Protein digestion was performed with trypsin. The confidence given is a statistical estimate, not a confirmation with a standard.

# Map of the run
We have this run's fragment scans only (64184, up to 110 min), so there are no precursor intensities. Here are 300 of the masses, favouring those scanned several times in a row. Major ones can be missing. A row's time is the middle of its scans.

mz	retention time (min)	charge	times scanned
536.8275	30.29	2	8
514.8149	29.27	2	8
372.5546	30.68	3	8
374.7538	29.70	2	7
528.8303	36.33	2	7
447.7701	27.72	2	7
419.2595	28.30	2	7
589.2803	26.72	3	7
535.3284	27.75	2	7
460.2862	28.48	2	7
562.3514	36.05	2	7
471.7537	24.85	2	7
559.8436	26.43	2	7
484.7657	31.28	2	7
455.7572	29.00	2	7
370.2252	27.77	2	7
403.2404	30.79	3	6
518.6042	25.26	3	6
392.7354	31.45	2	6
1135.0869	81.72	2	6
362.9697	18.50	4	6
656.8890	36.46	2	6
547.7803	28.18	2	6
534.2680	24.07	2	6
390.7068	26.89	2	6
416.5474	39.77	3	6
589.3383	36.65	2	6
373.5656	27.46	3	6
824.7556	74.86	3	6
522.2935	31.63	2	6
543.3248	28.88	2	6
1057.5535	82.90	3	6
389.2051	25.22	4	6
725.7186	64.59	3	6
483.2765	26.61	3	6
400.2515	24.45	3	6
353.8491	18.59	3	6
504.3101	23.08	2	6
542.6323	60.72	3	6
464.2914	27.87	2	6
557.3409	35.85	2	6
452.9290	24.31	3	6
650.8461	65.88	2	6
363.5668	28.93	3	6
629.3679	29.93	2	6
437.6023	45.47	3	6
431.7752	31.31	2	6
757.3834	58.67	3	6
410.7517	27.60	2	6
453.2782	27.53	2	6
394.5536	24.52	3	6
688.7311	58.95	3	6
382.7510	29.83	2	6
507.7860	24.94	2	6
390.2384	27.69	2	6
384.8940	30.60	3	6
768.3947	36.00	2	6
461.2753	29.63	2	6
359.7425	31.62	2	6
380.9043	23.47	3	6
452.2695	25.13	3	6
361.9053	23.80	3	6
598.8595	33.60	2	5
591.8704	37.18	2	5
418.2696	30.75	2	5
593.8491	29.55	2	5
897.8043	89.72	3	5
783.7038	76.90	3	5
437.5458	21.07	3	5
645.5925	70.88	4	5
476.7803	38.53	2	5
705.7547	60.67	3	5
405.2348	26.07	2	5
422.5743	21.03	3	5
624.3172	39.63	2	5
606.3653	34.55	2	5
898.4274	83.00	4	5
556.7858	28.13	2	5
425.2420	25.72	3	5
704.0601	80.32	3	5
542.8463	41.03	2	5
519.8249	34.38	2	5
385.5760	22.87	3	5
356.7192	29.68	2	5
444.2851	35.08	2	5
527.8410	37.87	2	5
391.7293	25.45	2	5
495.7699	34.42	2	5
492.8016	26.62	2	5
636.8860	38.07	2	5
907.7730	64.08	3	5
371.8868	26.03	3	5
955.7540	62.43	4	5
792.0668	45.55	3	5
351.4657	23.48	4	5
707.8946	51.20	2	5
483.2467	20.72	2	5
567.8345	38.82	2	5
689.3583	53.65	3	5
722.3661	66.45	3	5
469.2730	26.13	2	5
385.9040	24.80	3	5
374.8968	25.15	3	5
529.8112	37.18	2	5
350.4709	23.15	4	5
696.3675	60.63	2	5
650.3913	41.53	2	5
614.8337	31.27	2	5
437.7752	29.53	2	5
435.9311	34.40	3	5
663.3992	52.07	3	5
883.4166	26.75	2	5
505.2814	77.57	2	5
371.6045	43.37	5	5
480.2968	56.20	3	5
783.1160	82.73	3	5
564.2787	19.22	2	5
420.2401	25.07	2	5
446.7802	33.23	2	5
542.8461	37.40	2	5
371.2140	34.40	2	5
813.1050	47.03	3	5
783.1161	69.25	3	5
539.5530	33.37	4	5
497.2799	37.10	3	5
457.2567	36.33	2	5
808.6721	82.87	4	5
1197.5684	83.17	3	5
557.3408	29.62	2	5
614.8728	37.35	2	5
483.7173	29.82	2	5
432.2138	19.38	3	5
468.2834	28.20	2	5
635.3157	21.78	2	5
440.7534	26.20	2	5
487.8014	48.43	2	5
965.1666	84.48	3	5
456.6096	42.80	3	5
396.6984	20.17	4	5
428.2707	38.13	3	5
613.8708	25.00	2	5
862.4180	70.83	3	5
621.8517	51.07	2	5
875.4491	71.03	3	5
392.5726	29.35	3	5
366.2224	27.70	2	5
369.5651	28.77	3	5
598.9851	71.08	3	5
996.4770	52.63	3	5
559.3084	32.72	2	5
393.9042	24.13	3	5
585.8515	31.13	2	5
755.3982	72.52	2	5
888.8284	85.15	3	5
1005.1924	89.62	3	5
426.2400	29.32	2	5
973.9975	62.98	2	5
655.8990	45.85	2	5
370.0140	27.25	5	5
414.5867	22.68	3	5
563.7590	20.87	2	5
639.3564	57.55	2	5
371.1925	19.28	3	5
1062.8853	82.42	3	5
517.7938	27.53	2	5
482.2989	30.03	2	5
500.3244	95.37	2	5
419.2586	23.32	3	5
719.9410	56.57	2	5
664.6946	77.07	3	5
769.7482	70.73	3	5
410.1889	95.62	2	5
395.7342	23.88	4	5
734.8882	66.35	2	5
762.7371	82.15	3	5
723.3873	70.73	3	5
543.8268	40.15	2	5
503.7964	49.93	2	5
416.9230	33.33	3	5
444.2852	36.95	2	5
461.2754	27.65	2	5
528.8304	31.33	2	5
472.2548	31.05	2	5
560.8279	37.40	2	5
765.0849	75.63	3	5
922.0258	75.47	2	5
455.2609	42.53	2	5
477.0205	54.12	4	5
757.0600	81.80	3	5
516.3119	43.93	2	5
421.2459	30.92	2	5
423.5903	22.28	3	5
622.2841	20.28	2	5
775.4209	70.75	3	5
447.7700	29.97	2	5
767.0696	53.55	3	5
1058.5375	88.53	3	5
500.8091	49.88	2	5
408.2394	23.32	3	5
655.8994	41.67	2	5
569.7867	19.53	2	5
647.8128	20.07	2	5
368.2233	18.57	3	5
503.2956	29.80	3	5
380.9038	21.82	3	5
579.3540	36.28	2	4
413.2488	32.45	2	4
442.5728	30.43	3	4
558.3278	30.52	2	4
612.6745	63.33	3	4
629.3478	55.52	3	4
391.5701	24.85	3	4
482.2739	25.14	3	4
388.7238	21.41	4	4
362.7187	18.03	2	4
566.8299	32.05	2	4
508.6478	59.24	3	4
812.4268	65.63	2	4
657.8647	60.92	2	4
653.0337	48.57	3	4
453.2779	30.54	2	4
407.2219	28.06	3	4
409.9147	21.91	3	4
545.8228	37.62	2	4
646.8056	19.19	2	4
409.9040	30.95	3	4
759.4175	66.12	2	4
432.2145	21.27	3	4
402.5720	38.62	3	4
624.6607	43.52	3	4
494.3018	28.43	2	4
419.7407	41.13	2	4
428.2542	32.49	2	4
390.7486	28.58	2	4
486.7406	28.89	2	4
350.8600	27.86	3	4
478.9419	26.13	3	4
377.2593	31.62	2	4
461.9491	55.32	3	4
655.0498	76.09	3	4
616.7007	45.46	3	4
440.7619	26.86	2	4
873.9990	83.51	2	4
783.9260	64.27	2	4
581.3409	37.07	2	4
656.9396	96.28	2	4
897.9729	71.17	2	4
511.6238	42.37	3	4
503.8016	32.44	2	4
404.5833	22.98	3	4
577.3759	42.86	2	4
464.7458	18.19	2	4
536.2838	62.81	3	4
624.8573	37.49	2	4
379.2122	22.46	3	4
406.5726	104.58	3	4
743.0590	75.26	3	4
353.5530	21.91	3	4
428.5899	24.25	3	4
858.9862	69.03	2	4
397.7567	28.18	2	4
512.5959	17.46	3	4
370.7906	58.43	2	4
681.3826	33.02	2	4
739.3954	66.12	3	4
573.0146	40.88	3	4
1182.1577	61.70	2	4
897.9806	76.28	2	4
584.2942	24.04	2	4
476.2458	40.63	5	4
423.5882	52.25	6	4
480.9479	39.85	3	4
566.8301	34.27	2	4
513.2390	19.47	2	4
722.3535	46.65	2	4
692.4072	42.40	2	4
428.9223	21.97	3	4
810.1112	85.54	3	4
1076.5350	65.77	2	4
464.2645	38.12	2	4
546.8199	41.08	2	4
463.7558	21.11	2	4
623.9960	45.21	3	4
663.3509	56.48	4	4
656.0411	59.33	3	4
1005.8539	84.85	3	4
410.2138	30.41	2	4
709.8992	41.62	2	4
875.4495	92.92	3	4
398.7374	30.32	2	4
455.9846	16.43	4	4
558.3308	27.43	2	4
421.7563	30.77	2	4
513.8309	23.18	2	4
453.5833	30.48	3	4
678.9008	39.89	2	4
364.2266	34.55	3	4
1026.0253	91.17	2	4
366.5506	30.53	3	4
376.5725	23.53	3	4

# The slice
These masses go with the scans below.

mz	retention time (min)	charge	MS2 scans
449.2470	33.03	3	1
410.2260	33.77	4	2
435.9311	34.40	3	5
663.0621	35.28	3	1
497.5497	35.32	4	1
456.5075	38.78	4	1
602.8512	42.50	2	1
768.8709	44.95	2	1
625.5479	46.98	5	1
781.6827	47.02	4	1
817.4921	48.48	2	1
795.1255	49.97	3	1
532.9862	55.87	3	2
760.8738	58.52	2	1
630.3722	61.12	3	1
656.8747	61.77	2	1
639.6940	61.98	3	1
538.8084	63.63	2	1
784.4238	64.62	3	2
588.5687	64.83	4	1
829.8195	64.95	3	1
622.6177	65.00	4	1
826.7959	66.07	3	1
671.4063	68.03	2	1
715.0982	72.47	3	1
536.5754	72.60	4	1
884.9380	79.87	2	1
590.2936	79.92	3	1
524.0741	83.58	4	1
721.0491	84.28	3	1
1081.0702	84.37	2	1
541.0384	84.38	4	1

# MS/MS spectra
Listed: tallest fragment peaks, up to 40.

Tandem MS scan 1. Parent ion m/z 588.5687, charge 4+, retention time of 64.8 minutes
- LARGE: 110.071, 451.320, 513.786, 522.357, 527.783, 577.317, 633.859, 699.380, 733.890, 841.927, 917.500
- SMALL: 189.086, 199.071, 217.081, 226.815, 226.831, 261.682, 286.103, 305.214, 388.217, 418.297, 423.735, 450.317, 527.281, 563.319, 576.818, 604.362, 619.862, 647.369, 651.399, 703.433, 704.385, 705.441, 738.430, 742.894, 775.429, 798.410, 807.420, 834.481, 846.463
Annotated peaks: 451.320 y1; 522.357 y2; 261.682 y2^2; 651.399 y3; 738.430 y4; 418.297 b1; 647.369 b3; 704.385 b4; 775.429 b5; 846.463 b6; 917.500 b7; 527.783 b8^2; 577.317 b9^2; 633.859 b10^2; 699.380 b11^2; 742.894 b12^2; 807.420 b13^2; 733.890 b12-18^2; 798.410 b13-18^2; 841.927 b14-18^2; 189.086 internal SE-28; 199.071 internal SE-18; 217.081 internal SE; 110.071 imm. H; 305.214 intact tag
Candidate peptides:
- (+304.21)-INDGAAAHVLMSESEAK(+304.21) (confidence 0.99)

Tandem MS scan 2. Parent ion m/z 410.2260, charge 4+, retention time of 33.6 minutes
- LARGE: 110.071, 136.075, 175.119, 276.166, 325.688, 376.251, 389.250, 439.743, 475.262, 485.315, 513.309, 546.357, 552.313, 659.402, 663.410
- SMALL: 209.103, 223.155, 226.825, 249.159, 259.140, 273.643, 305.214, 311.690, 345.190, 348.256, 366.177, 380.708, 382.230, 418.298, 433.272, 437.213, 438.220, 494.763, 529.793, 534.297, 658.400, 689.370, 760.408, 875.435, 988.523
Annotated peaks: 175.119 y1; 276.166 y2; 389.250 y3; 552.313 y4; 689.370 y5; 345.190 y5^2; 760.408 y6; 380.708 y6^2; 875.435 y7; 438.220 y7^2; 988.523 y8; 494.763 y8^2; 376.251 b1; 513.309 b2; 325.688 b3^2; 382.230 b4^2; 439.743 b5^2; 475.262 b6^2; 259.140 y2-17; 534.297 y4-18; 348.256 a1; 485.315 a2; 209.103 internal AH; 366.177 internal HLD; 437.213 internal HLDA; 110.071 imm. H; 136.075 imm. Y; 305.214 intact tag
Candidate peptides:
- (+304.21)-AHHLDAHYITR (confidence 0.99)

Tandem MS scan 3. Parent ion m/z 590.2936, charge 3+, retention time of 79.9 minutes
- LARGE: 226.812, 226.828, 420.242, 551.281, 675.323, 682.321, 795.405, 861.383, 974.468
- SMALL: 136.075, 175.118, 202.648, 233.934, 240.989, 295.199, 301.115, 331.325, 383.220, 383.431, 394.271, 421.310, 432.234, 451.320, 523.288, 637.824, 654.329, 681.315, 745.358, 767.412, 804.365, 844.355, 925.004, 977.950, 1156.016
Annotated peaks: 175.118 y1; 432.234 y3; 675.323 y5; 804.365 y6; 861.383 y7; 974.468 y8; 420.242 b1; 551.281 b2; 682.321 b3; 795.405 b4; 844.355 y7-17; 523.288 a2; 654.329 a3; 767.412 a4; 301.115 internal GEN
Candidate peptides:
- (+304.21)-DMMILGENEWAR (confidence 0.99)

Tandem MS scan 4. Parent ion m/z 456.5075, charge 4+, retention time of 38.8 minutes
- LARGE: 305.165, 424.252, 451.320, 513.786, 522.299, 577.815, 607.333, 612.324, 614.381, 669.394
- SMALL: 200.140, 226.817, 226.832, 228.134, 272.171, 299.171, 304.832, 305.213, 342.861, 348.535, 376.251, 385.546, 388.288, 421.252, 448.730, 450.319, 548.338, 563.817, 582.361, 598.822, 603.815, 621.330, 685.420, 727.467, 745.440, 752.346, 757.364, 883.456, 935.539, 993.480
Annotated peaks: 451.320 y1; 582.361 y2; 669.394 y3; 376.251 b1; 305.165 b5^3; 513.786 b6^2; 342.861 b6^3; 577.815 b7^2; 385.546 b7^3; 621.330 b8^2; 448.730 b5-17^2; 612.324 b8-18^2; 305.213 intact tag
Candidate peptides:
- (+304.21)-AHREDLQSMK(+304.21) (confidence 0.98)

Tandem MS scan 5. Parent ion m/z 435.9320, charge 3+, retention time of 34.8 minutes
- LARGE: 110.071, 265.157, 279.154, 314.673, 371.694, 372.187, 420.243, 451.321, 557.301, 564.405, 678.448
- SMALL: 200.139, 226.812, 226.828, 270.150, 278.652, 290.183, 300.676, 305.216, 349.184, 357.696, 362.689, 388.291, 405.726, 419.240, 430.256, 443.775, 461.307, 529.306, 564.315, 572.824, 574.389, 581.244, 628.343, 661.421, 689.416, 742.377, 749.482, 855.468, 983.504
Annotated peaks: 451.321 y1; 564.405 y2; 678.448 y4; 749.482 y5; 557.301 b5; 279.154 b5^2; 628.343 b6; 314.673 b6^2; 742.377 b8; 371.694 b8^2; 855.468 b9; 661.421 y4-17; 270.150 b5-18^2; 362.689 b8-18^2; 419.240 b9-18^2; 529.306 a5; 430.256 p-17^3; 305.216 intact tag
Candidate peptides:
- VRDVSAGGLK(+304.21) (confidence 0.45)

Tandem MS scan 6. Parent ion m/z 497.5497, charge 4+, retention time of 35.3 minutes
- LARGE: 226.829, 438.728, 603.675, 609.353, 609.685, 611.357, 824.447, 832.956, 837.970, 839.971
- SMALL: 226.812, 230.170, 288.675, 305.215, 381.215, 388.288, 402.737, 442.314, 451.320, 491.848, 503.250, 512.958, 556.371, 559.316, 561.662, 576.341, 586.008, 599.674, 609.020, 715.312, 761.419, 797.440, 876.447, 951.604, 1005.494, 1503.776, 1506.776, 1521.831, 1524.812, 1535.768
Annotated peaks: 451.320 y1; 442.314 y2^2; 491.848 y3^2; 556.371 y4^2; 576.341 b2; 288.675 b2^2; 761.419 b4; 381.215 b4^2; 876.447 b5; 438.728 b5^2; 1005.494 b6; 503.250 b6^2; 512.958 b8^3; 559.316 b2-17; 305.215 intact tag
Candidate peptides:
- (+304.21)-RDANDEVK(+304.21)K(+304.21) (confidence 0.99)

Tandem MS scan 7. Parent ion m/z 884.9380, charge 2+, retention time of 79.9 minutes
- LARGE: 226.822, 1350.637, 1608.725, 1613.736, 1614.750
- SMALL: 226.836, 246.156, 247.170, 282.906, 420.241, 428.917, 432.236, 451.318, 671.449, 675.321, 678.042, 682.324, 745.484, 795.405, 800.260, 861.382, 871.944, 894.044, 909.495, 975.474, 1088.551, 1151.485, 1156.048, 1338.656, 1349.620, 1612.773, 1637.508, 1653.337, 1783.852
Same neutral mass as scan 3, at another charge and at about the same time. Shared peaks include that scan's b1, b3, b4, y3, y5 and y7.
Annotated peaks: 246.156 y2; 432.236 y3; 675.321 y5; 861.382 y7; 1349.620 y11; 420.241 b1; 682.324 b3; 795.405 b4
Candidate peptides:
- (+304.21)-DMMILGENEWAR (confidence 0.99)

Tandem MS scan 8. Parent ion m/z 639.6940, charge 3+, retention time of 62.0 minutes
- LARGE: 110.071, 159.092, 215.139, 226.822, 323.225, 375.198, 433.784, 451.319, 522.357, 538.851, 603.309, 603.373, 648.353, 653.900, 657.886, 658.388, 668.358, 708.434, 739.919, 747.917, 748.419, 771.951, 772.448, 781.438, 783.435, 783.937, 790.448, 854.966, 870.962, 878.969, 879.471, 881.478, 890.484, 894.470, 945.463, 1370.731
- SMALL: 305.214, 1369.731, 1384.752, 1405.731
Annotated peaks: 375.198 y3; 603.309 y5; 945.463 y8; 1369.731 y12; 657.886 b9^2; 305.214 intact tag; 658.388 b9^2 M+1; 1370.731 y12 M+1
Candidate peptides:
- (+304.21)-SRPTIIINDLDAER (confidence 0.90)

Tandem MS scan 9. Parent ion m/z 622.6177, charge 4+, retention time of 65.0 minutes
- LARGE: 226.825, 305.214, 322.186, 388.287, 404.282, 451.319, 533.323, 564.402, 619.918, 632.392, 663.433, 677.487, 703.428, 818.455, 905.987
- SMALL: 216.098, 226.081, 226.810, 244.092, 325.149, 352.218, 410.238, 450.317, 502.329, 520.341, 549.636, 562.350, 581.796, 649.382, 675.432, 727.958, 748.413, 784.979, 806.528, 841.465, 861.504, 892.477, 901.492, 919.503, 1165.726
Annotated peaks: 451.319 y1; 564.402 y2; 677.487 y3; 806.528 y4; 619.918 y5^2; 663.433 y6^2; 727.958 y7^2; 784.979 y8^2; 404.282 b1; 533.323 b2; 632.392 b3; 703.428 b4; 818.455 b5; 919.503 b6; 841.465 b10^2; 905.987 b11^2; 901.492 b6-18; 675.432 a4; 216.098 internal TN; 226.081 internal NE-18; 244.092 internal NE; 502.329 internal SK(+304.21)-18; 520.341 internal SK(+304.21); 562.350 internal K(+304.21)E; 649.382 internal ESK(+304.21); 305.214 intact tag
Candidate peptides:
- (+304.21)-VEVADTNESK(+304.21)ELLK(+304.21) (confidence 0.99)

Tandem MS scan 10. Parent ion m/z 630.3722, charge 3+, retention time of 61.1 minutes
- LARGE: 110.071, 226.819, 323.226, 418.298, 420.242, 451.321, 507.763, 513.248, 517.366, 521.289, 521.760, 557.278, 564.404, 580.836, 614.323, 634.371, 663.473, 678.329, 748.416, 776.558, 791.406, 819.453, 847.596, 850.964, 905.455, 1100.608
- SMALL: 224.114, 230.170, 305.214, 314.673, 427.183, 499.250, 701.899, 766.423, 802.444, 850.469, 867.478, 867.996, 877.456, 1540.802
Annotated peaks: 451.321 y1; 564.404 y2; 663.473 y3; 776.558 y4; 847.596 y5; 420.242 b1; 678.329 b3; 791.406 b4; 905.455 b5; 521.760 b6^2; 557.278 b7^2; 513.248 b6-17^2; 521.289 a2; 877.456 a5; 110.071 imm. H; 305.214 intact tag
Candidate peptides:
- (+304.21)-DEEINHAIVLK(+304.21) (confidence 0.99)

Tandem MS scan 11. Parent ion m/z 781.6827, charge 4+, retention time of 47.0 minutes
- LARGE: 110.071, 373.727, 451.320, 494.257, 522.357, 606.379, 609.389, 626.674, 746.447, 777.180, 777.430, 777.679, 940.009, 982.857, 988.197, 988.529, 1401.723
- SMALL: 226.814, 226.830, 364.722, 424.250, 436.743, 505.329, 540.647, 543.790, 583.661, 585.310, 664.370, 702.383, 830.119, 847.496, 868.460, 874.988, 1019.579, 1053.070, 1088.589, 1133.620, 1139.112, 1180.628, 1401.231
Annotated peaks: 451.320 y1; 522.357 y2; 609.389 y3; 746.447 y4; 373.727 y4^2; 847.496 y5; 424.250 y5^2; 1019.579 y7; 1133.620 y9; 505.329 b2; 606.379 b3; 436.743 b5^2; 494.257 b6^2; 543.790 b7^2; 540.647 b9^3; 874.988 b10^2; 583.661 b10^3; 626.674 b11^3; 664.370 b12^3; 1053.070 b14^2; 702.383 b14^3; 1088.589 b15^2; 1139.112 b16^2; 364.722 y4-18^2; 585.310 b8-18^2; 1180.628 b17-18^2; 777.180 p-18^4; 777.430 p-17^4; 110.071 imm. H; 777.679 p-17^4 M+1
Candidate peptides:
- (+304.21)-TVTHEDVTK(+304.21)EELGGATTHSAK(+304.21) (confidence 0.99)

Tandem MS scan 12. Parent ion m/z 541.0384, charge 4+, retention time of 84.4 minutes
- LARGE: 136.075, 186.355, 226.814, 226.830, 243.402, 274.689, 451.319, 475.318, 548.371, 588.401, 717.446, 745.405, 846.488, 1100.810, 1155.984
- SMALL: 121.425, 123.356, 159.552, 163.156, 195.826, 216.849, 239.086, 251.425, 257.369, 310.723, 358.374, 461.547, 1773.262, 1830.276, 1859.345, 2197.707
Annotated peaks: 451.319 y1; 548.371 y2; 274.689 y2^2; 475.318 b2; 588.401 b3; 717.446 b4; 846.488 b5; 136.075 imm. Y
Candidate peptides:
- (+304.21)-GLIEEMASAYEDPK(+304.21) (confidence 0.90)

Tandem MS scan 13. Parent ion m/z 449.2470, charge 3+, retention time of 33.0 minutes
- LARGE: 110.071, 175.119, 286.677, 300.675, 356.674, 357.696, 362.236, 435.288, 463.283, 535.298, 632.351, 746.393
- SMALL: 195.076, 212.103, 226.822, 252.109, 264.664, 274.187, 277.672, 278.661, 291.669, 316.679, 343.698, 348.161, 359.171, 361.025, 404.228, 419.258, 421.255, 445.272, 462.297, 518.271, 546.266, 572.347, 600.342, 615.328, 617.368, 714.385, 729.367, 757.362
Annotated peaks: 175.119 y1; 274.187 y2; 421.255 y3; 535.298 y4; 632.351 y5; 316.679 y5^2; 746.393 y6; 362.236 b1; 463.283 b2; 600.342 b3; 300.675 b3^2; 714.385 b4; 357.696 b4^2; 404.228 y3-17; 518.271 y4-17; 615.328 y5-17; 729.367 y6-17; 445.272 b2-18; 291.669 b3-18^2; 435.288 a2; 572.347 a3; 212.103 internal NP; 252.109 internal HN; 359.171 internal PNF; 110.071 imm. H
Candidate peptides:
- (+304.21)-GTHNPNFVR (confidence 0.99)

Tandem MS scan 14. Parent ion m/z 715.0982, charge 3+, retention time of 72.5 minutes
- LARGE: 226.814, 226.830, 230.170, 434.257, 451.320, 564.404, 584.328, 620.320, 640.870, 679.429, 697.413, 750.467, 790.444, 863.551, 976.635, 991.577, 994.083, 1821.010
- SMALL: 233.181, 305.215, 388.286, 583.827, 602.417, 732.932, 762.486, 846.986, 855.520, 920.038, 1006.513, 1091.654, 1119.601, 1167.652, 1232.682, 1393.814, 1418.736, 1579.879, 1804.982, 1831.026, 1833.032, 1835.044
Annotated peaks: 451.320 y1; 564.404 y2; 679.429 y3; 750.467 y4; 863.551 y5; 976.635 y6; 1091.654 y7; 762.486 y8^2; 855.520 y10^2; 434.257 b1; 620.320 b3; 1167.652 b5; 584.328 b5^2; 640.870 b6^2; 1393.814 b7; 697.413 b7^2; 732.932 b8^2; 1579.879 b9; 790.444 b9^2; 846.986 b10^2; 305.215 intact tag
Candidate peptides:
- (+304.21)-EADK(+304.21)DIIADLK(+304.21) (confidence 0.99)

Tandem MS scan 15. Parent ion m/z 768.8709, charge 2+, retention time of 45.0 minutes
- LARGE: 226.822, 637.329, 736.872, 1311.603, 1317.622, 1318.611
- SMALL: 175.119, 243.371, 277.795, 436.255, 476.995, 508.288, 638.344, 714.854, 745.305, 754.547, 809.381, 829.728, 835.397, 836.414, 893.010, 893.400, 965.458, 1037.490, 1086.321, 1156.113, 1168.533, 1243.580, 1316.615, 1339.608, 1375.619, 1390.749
Annotated peaks: 175.119 y1; 508.288 y4; 637.329 y5; 436.255 b1; 638.344 b3; 835.397 y7-64; 1037.490 y9-64; 836.414 b5-64; 965.458 b6-64; 736.872 p-64^2
Candidate peptides:
- (+304.21)-MTTM(+15.99)DEYVAR (confidence 0.90)

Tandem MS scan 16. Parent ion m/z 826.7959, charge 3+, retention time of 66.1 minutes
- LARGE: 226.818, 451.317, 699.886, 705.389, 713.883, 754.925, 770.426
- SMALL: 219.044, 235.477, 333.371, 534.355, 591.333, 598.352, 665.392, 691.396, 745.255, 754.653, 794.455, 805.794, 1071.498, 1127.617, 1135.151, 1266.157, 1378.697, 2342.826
Annotated peaks: 451.317 y1; 598.352 y2; 713.883 y9^2; 591.333 b5^2; 705.389 b7^2; 754.925 b8^2; 534.355 y2-64; 665.392 y3-64
Candidate peptides:
- (+304.21)-K(+304.21)ADEEVEVLQMM(+15.99)K(+304.21) (confidence 0.95)

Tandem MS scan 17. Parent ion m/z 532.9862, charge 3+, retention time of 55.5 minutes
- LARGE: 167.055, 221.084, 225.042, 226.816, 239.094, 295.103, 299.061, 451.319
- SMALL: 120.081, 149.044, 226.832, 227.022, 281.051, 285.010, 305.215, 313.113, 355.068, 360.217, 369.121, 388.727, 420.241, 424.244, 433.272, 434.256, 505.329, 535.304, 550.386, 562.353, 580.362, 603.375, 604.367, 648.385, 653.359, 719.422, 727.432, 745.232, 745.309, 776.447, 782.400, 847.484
Annotated peaks: 451.319 y1; 550.386 y2; 535.304 b2; 648.385 b3; 719.422 b4; 776.447 b5; 847.484 b6; 305.215 intact tag
Candidate peptides:
- (+304.21)-TELAGAAEVK(+304.21) (confidence 0.99)

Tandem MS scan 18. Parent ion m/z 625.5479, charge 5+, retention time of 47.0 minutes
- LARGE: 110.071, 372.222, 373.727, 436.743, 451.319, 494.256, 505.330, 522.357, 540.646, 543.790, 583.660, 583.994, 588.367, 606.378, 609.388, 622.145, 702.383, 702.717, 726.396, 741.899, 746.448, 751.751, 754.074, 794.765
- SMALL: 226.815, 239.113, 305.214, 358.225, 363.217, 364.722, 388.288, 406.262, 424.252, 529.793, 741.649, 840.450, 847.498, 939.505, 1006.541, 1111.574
The same neutral mass as scan 11, in a different charge state and at about the same time. The peaks in common include that scan's b14^3, y1, y2, y3, y4, y4^2, y5 and y5^2.
Annotated peaks: 451.319 y1; 522.357 y2; 609.388 y3; 746.448 y4; 373.727 y4^2; 847.498 y5; 424.252 y5^2; 406.262 b1; 505.330 b2; 606.378 b3; 372.222 b4^2; 436.743 b5^2; 494.256 b6^2; 543.790 b7^2; 540.646 b9^3; 583.660 b10^3; 939.505 b11^2; 702.383 b14^3; 364.722 y4-18^2; 588.367 b3-18; 363.217 b4-18^2; 622.145 p-17^5; 239.113 internal TH; 110.071 imm. H; 305.214 intact tag; 583.994 b10^3 M+1; 702.717 b14^3 M+1
Candidate peptides:
- (+304.21)-TVTHEDVTK(+304.21)EELGGATTHSAK(+304.21) (confidence 0.98)

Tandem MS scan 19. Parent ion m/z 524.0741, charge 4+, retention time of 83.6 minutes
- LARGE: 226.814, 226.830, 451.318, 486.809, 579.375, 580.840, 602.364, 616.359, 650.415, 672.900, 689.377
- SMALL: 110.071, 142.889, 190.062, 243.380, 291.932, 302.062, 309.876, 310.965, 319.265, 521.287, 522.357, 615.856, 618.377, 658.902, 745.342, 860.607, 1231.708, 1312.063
Annotated peaks: 451.318 y1; 522.357 y2; 579.375 y3; 650.415 y4; 486.809 b6^2; 580.840 b8^2; 1231.708 b9; 616.359 b9^2; 672.900 b10^2
Candidate peptides:
- (+304.21)-RVLALDMGALVAGAK(+304.21) (confidence 0.99)

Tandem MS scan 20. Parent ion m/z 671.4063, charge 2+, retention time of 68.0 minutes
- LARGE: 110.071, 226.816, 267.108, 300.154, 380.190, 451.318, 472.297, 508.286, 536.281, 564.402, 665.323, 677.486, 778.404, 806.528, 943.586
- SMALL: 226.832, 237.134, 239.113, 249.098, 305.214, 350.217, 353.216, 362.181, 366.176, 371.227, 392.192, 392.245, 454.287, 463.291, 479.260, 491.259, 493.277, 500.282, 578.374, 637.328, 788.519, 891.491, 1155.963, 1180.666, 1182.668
Annotated peaks: 451.318 y1; 564.402 y2; 677.486 y3; 806.528 y4; 943.586 y5; 472.297 y5^2; 578.374 y7^2; 300.154 b3; 536.281 b5; 665.323 b6; 778.404 b7; 891.491 b8; 788.519 y4-18; 463.291 y5-18^2; 508.286 a5; 637.328 a6; 237.134 internal VH; 239.113 internal HE-28; 249.098 internal HE-18; 267.108 internal HE; 350.217 internal LVH; 362.181 internal HEI-18; 366.176 internal VHE; 380.190 internal HEI; 479.260 internal LVHE; 493.277 internal HEIL; 110.071 imm. H; 305.214 intact tag
Candidate peptides:
- ADLVHEILK(+304.21) (confidence 0.99)

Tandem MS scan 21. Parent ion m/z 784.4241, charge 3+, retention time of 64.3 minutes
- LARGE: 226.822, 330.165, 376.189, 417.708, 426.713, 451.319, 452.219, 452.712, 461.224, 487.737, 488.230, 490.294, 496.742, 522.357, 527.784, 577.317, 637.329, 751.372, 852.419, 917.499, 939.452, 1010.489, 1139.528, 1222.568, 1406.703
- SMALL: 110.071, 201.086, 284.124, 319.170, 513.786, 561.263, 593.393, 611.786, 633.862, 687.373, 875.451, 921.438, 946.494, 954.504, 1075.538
The same neutral mass as scan 1, in a different charge state. Shared peaks include that scan's b7, b8^2, b9^2, b10^2, y1 and y2.
Annotated peaks: 451.319 y1; 522.357 y2; 954.504 y6; 917.499 b7; 527.784 b8^2; 577.317 b9^2; 633.862 b10^2; 110.071 imm. H
Candidate peptides:
- (+304.21)-INDGAAAHVLMSESEAK(+304.21) (confidence 0.90)

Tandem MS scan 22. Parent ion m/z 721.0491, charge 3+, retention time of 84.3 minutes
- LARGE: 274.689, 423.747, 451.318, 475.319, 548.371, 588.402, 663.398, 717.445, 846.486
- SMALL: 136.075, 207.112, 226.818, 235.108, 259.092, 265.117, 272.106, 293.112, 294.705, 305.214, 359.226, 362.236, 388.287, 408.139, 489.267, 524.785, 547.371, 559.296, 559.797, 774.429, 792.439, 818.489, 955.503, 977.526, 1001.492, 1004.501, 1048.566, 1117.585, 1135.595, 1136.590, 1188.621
Same neutral mass as scan 12, in a different charge state and at about the same time. Shared peaks include that scan's b2, b3, b4, b5, y1, y2 and y2^2.
Annotated peaks: 451.318 y1; 548.371 y2; 274.689 y2^2; 663.398 y3; 792.439 y4; 955.503 y5; 362.236 b1; 475.319 b2; 588.402 b3; 717.445 b4; 846.486 b5; 977.526 b6; 1048.566 b7; 1135.595 b8; 774.429 y4-18; 1117.585 b8-18; 1188.621 b9-18; 818.489 a5; 207.112 internal AY-28; 235.108 internal AY; 259.092 internal EE; 265.117 internal YE-28; 293.112 internal YE; 408.139 internal YED; 136.075 imm. Y; 305.214 intact tag; 1136.590 b8 M+1
Candidate peptides:
- (+304.21)-GLIEEMASAYEDPK(+304.21) (confidence 0.99)

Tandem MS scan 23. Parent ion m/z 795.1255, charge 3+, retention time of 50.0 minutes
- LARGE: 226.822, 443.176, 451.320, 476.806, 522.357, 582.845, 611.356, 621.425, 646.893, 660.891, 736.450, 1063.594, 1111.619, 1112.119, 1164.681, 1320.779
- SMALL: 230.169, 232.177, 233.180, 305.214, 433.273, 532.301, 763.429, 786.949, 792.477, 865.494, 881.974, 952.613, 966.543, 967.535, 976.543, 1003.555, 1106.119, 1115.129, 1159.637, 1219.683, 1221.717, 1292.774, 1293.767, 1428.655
Annotated peaks: 451.320 y1; 522.357 y2; 621.425 y3; 736.450 y4; 865.494 y5; 966.543 y6; 1063.594 y7; 532.301 y7^2; 1219.683 y9; 433.273 b1; 952.613 b3; 476.806 b3^2; 1164.681 b5; 582.845 b5^2; 1221.717 b6; 611.356 b6^2; 1320.779 b7; 660.891 b7^2; 881.974 b11^2; 967.535 y13-17^2; 1292.774 a7; 443.176 internal PTED; 305.214 intact tag; 1293.767 a7 M+1
Candidate peptides:
- (+304.21)-QK(+304.21)SPDGVPTEDVAK(+304.21) (confidence 0.99)

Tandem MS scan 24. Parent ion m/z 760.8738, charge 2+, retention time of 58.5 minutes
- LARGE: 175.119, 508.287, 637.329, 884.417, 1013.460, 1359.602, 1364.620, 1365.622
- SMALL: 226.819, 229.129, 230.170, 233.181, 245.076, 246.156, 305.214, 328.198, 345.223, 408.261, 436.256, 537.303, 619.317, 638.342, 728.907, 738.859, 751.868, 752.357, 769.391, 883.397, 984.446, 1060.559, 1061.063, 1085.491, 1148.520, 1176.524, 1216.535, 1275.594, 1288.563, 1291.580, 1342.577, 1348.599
Relative to scan 15, this peptide measures about 15.99 Da lighter. The peaks in common include scan 15's b1, y1, y4 and y5.
Annotated peaks: 175.119 y1; 246.156 y2; 345.223 y3; 508.287 y4; 637.329 y5; 752.357 y6; 883.397 y7; 984.446 y8; 1085.491 y9; 436.256 b1; 537.303 b2; 769.391 b4; 884.417 b5; 1013.460 b6; 1176.524 b7; 1275.594 b8; 229.129 y2-17; 328.198 y3-17; 619.317 y5-18; 408.261 a1; 751.868 p-18^2; 245.076 internal DE; 305.214 intact tag
Candidate peptides:
- (+304.21)-MTTMDEYVAR (confidence 0.99)

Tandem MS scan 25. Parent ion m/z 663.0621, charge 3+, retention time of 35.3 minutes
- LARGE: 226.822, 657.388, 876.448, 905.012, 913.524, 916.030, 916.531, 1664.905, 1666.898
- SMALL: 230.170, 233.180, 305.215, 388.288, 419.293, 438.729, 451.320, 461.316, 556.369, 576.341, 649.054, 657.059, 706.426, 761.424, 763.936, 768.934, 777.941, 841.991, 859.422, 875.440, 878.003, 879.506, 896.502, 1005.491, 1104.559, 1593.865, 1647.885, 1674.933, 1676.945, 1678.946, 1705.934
Same neutral mass as scan 6, at another charge and at about the same time. Shared peaks include that scan's b2, b4, b5, b5^2, b6, y1 and y4^2.
Annotated peaks: 451.320 y1; 556.369 y4^2; 706.426 y7^2; 763.936 y8^2; 461.316 b1; 576.341 b2; 761.424 b4; 876.448 b5; 438.729 b5^2; 1005.491 b6; 1104.559 b7; 768.934 b8^2; 859.422 b5-17; 657.059 p-18^3; 657.388 p-17^3; 305.215 intact tag
Candidate peptides:
- (+304.21)-RDANDEVK(+304.21)K(+304.21) (confidence 0.99)

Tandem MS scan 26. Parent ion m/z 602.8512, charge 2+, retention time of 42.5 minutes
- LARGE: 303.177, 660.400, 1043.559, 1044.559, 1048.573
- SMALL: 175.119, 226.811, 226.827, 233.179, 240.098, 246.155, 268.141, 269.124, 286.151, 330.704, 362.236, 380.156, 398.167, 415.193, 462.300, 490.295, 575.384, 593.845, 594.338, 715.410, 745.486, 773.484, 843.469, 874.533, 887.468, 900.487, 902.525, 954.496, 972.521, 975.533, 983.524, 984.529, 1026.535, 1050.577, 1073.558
Annotated peaks: 175.119 y1; 303.177 y2; 715.410 y6; 843.469 y7; 362.236 b1; 490.295 b2; 660.400 b4; 773.484 b5; 902.525 b6; 286.151 y2-17; 415.193 y3-17; 462.300 a2; 575.384 a3; 745.486 a5; 874.533 a6; 593.845 p-18^2; 594.338 p-17^2
Candidate peptides:
- (+304.21)-GQIGLEQR (confidence 0.99)

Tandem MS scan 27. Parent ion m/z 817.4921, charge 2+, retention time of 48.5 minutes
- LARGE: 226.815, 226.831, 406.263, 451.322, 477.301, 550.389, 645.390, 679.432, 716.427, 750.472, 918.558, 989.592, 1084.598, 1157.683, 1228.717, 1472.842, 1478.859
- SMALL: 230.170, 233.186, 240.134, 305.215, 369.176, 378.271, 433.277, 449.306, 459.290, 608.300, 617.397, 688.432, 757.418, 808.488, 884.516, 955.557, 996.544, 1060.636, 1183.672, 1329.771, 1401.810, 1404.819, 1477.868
Annotated peaks: 451.322 y1; 550.389 y2; 679.432 y3; 750.472 y4; 918.558 y6; 989.592 y7; 1060.636 y8; 1157.683 y9; 1228.717 y10; 406.263 b1; 477.301 b2; 645.390 b4; 716.427 b5; 884.516 b7; 955.557 b8; 1084.598 b9; 1183.672 b10; 459.290 b2-18; 378.271 a1; 449.306 a2; 617.397 a4; 688.432 a5; 808.488 p-18^2; 240.134 internal APA; 369.176 internal PAAE; 305.215 intact tag
Candidate peptides:
- (+304.21)-TAPAAPAAEVK(+304.21) (confidence 0.99)

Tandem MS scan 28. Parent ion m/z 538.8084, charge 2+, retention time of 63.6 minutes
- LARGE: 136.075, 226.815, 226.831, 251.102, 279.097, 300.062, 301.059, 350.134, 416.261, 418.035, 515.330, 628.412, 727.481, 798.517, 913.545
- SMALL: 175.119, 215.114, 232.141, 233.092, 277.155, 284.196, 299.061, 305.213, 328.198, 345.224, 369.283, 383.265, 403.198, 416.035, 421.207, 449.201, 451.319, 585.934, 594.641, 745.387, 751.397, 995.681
Annotated peaks: no ion series assigned
Candidate peptides: unidentified

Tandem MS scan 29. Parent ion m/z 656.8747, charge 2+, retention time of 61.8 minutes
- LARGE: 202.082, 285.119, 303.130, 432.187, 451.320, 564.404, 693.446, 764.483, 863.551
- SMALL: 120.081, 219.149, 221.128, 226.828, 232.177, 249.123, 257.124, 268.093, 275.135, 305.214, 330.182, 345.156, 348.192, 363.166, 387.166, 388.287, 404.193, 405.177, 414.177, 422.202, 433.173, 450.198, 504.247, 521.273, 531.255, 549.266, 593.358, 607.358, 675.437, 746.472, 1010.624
Annotated peaks: 451.320 y1; 564.404 y2; 693.446 y3; 764.483 y4; 863.551 y5; 1010.624 y6; 202.082 b2; 303.130 b3; 450.198 b4; 549.266 b5; 675.437 y3-18; 746.472 y4-18; 285.119 b3-18; 432.187 b4-18; 433.173 b4-17; 531.255 b5-18; 275.135 a3; 422.202 a4; 521.273 a5; 221.128 internal TF-28; 249.123 internal TF; 330.182 internal TFV-18; 345.156 internal NTF-18; 348.192 internal TFV; 363.166 internal NTF; 120.081 imm. F; 305.214 intact tag
Candidate peptides:
- SNTFVAELK(+304.21) (confidence 0.99)

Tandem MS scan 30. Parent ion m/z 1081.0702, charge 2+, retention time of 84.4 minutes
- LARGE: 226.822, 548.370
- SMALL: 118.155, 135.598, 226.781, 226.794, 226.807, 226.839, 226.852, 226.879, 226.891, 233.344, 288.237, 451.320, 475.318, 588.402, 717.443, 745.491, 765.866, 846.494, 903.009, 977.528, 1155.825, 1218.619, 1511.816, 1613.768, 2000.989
Same neutral mass as scan 22, in a different charge state and at about the same time. Shared peaks include scan 22's b2, b3, b4, b5, b6, y1 and y2.
Annotated peaks: 451.320 y1; 548.370 y2; 475.318 b2; 588.402 b3; 717.443 b4; 846.494 b5; 977.528 b6; 1613.768 b12
Candidate peptides:
- (+304.21)-GLIEEMASAYEDPK(+304.21) (confidence 0.99)

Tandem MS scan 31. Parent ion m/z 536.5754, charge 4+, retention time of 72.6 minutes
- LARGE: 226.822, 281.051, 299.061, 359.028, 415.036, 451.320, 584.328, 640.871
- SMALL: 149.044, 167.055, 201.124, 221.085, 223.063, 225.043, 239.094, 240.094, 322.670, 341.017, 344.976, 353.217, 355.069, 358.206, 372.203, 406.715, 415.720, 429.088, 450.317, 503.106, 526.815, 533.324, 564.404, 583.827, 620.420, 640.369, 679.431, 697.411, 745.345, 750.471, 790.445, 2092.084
Same neutral mass as scan 14, at another charge and at about the same time. Recurring here: that scan's b5^2, b6^2, b7^2, b9^2, y1, y2, y3 and y4.
Annotated peaks: 451.320 y1; 564.404 y2; 679.431 y3; 750.471 y4; 526.815 b4^2; 584.328 b5^2; 640.871 b6^2; 697.411 b7^2; 790.445 b9^2
Candidate peptides:
- (+304.21)-EADK(+304.21)DIIADLK(+304.21) (confidence 0.99)

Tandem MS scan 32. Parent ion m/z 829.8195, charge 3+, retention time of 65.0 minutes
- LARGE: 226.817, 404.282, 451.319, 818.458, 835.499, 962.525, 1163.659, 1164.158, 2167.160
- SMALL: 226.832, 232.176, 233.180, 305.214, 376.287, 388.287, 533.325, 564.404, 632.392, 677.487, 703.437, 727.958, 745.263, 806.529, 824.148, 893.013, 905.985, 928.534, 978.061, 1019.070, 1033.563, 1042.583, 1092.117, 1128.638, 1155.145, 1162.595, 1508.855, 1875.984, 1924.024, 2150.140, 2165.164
The same neutral mass as scan 9, at another charge and at about the same time. The peaks in common include scan 9's b4, b5, b11^2, y1, y2, y3, y4 and y7^2.
Annotated peaks: 451.319 y1; 564.404 y2; 677.487 y3; 806.529 y4; 727.958 y7^2; 835.499 y9^2; 893.013 y10^2; 928.534 y11^2; 978.061 y12^2; 1042.583 y13^2; 404.282 b1; 533.325 b2; 632.392 b3; 703.437 b4; 818.458 b5; 1162.595 b8; 905.985 b11^2; 1924.024 b12; 962.525 b12^2; 1019.070 b13^2; 376.287 a1; 824.148 p-17^3; 305.214 intact tag
Candidate peptides:
- (+304.21)-VEVADTNESK(+304.21)ELLK(+304.21) (confidence 0.99)

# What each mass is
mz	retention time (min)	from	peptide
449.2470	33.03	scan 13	(+304.21)-GTHNPNFVR
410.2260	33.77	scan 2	(+304.21)-AHHLDAHYITR
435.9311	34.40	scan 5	VRDVSAGGLK(+304.21) (only a guess)
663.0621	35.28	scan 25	(+304.21)-RDANDEVK(+304.21)K(+304.21)
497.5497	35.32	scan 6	(+304.21)-RDANDEVK(+304.21)K(+304.21)
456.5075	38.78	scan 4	(+304.21)-AHREDLQSMK(+304.21)
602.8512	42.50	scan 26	(+304.21)-GQIGLEQR
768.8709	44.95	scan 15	(+304.21)-MTTM(+15.99)DEYVAR
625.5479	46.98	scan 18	(+304.21)-TVTHEDVTK(+304.21)EELGGATTHSAK(+304.21)
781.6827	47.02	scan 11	(+304.21)-TVTHEDVTK(+304.21)EELGGATTHSAK(+304.21)
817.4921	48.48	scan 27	(+304.21)-TAPAAPAAEVK(+304.21)
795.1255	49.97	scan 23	(+304.21)-QK(+304.21)SPDGVPTEDVAK(+304.21)
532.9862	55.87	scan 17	(+304.21)-TELAGAAEVK(+304.21)
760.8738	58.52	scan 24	(+304.21)-MTTMDEYVAR
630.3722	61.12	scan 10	(+304.21)-DEEINHAIVLK(+304.21)
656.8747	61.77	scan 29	SNTFVAELK(+304.21)
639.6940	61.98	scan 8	(+304.21)-SRPTIIINDLDAER
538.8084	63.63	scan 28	not assigned
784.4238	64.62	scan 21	(+304.21)-INDGAAAHVLMSESEAK(+304.21)
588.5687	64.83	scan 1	(+304.21)-INDGAAAHVLMSESEAK(+304.21)
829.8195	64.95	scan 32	(+304.21)-VEVADTNESK(+304.21)ELLK(+304.21)
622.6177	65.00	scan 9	(+304.21)-VEVADTNESK(+304.21)ELLK(+304.21)
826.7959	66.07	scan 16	(+304.21)-K(+304.21)ADEEVEVLQMM(+15.99)K(+304.21)
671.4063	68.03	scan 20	ADLVHEILK(+304.21)
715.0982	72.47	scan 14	(+304.21)-EADK(+304.21)DIIADLK(+304.21)
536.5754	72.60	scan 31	(+304.21)-EADK(+304.21)DIIADLK(+304.21)
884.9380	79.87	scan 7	(+304.21)-DMMILGENEWAR
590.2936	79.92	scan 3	(+304.21)-DMMILGENEWAR
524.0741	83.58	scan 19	(+304.21)-RVLALDMGALVAGAK(+304.21)
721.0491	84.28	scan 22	(+304.21)-GLIEEMASAYEDPK(+304.21)
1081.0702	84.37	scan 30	(+304.21)-GLIEEMASAYEDPK(+304.21)
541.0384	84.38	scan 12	(+304.21)-GLIEEMASAYEDPK(+304.21)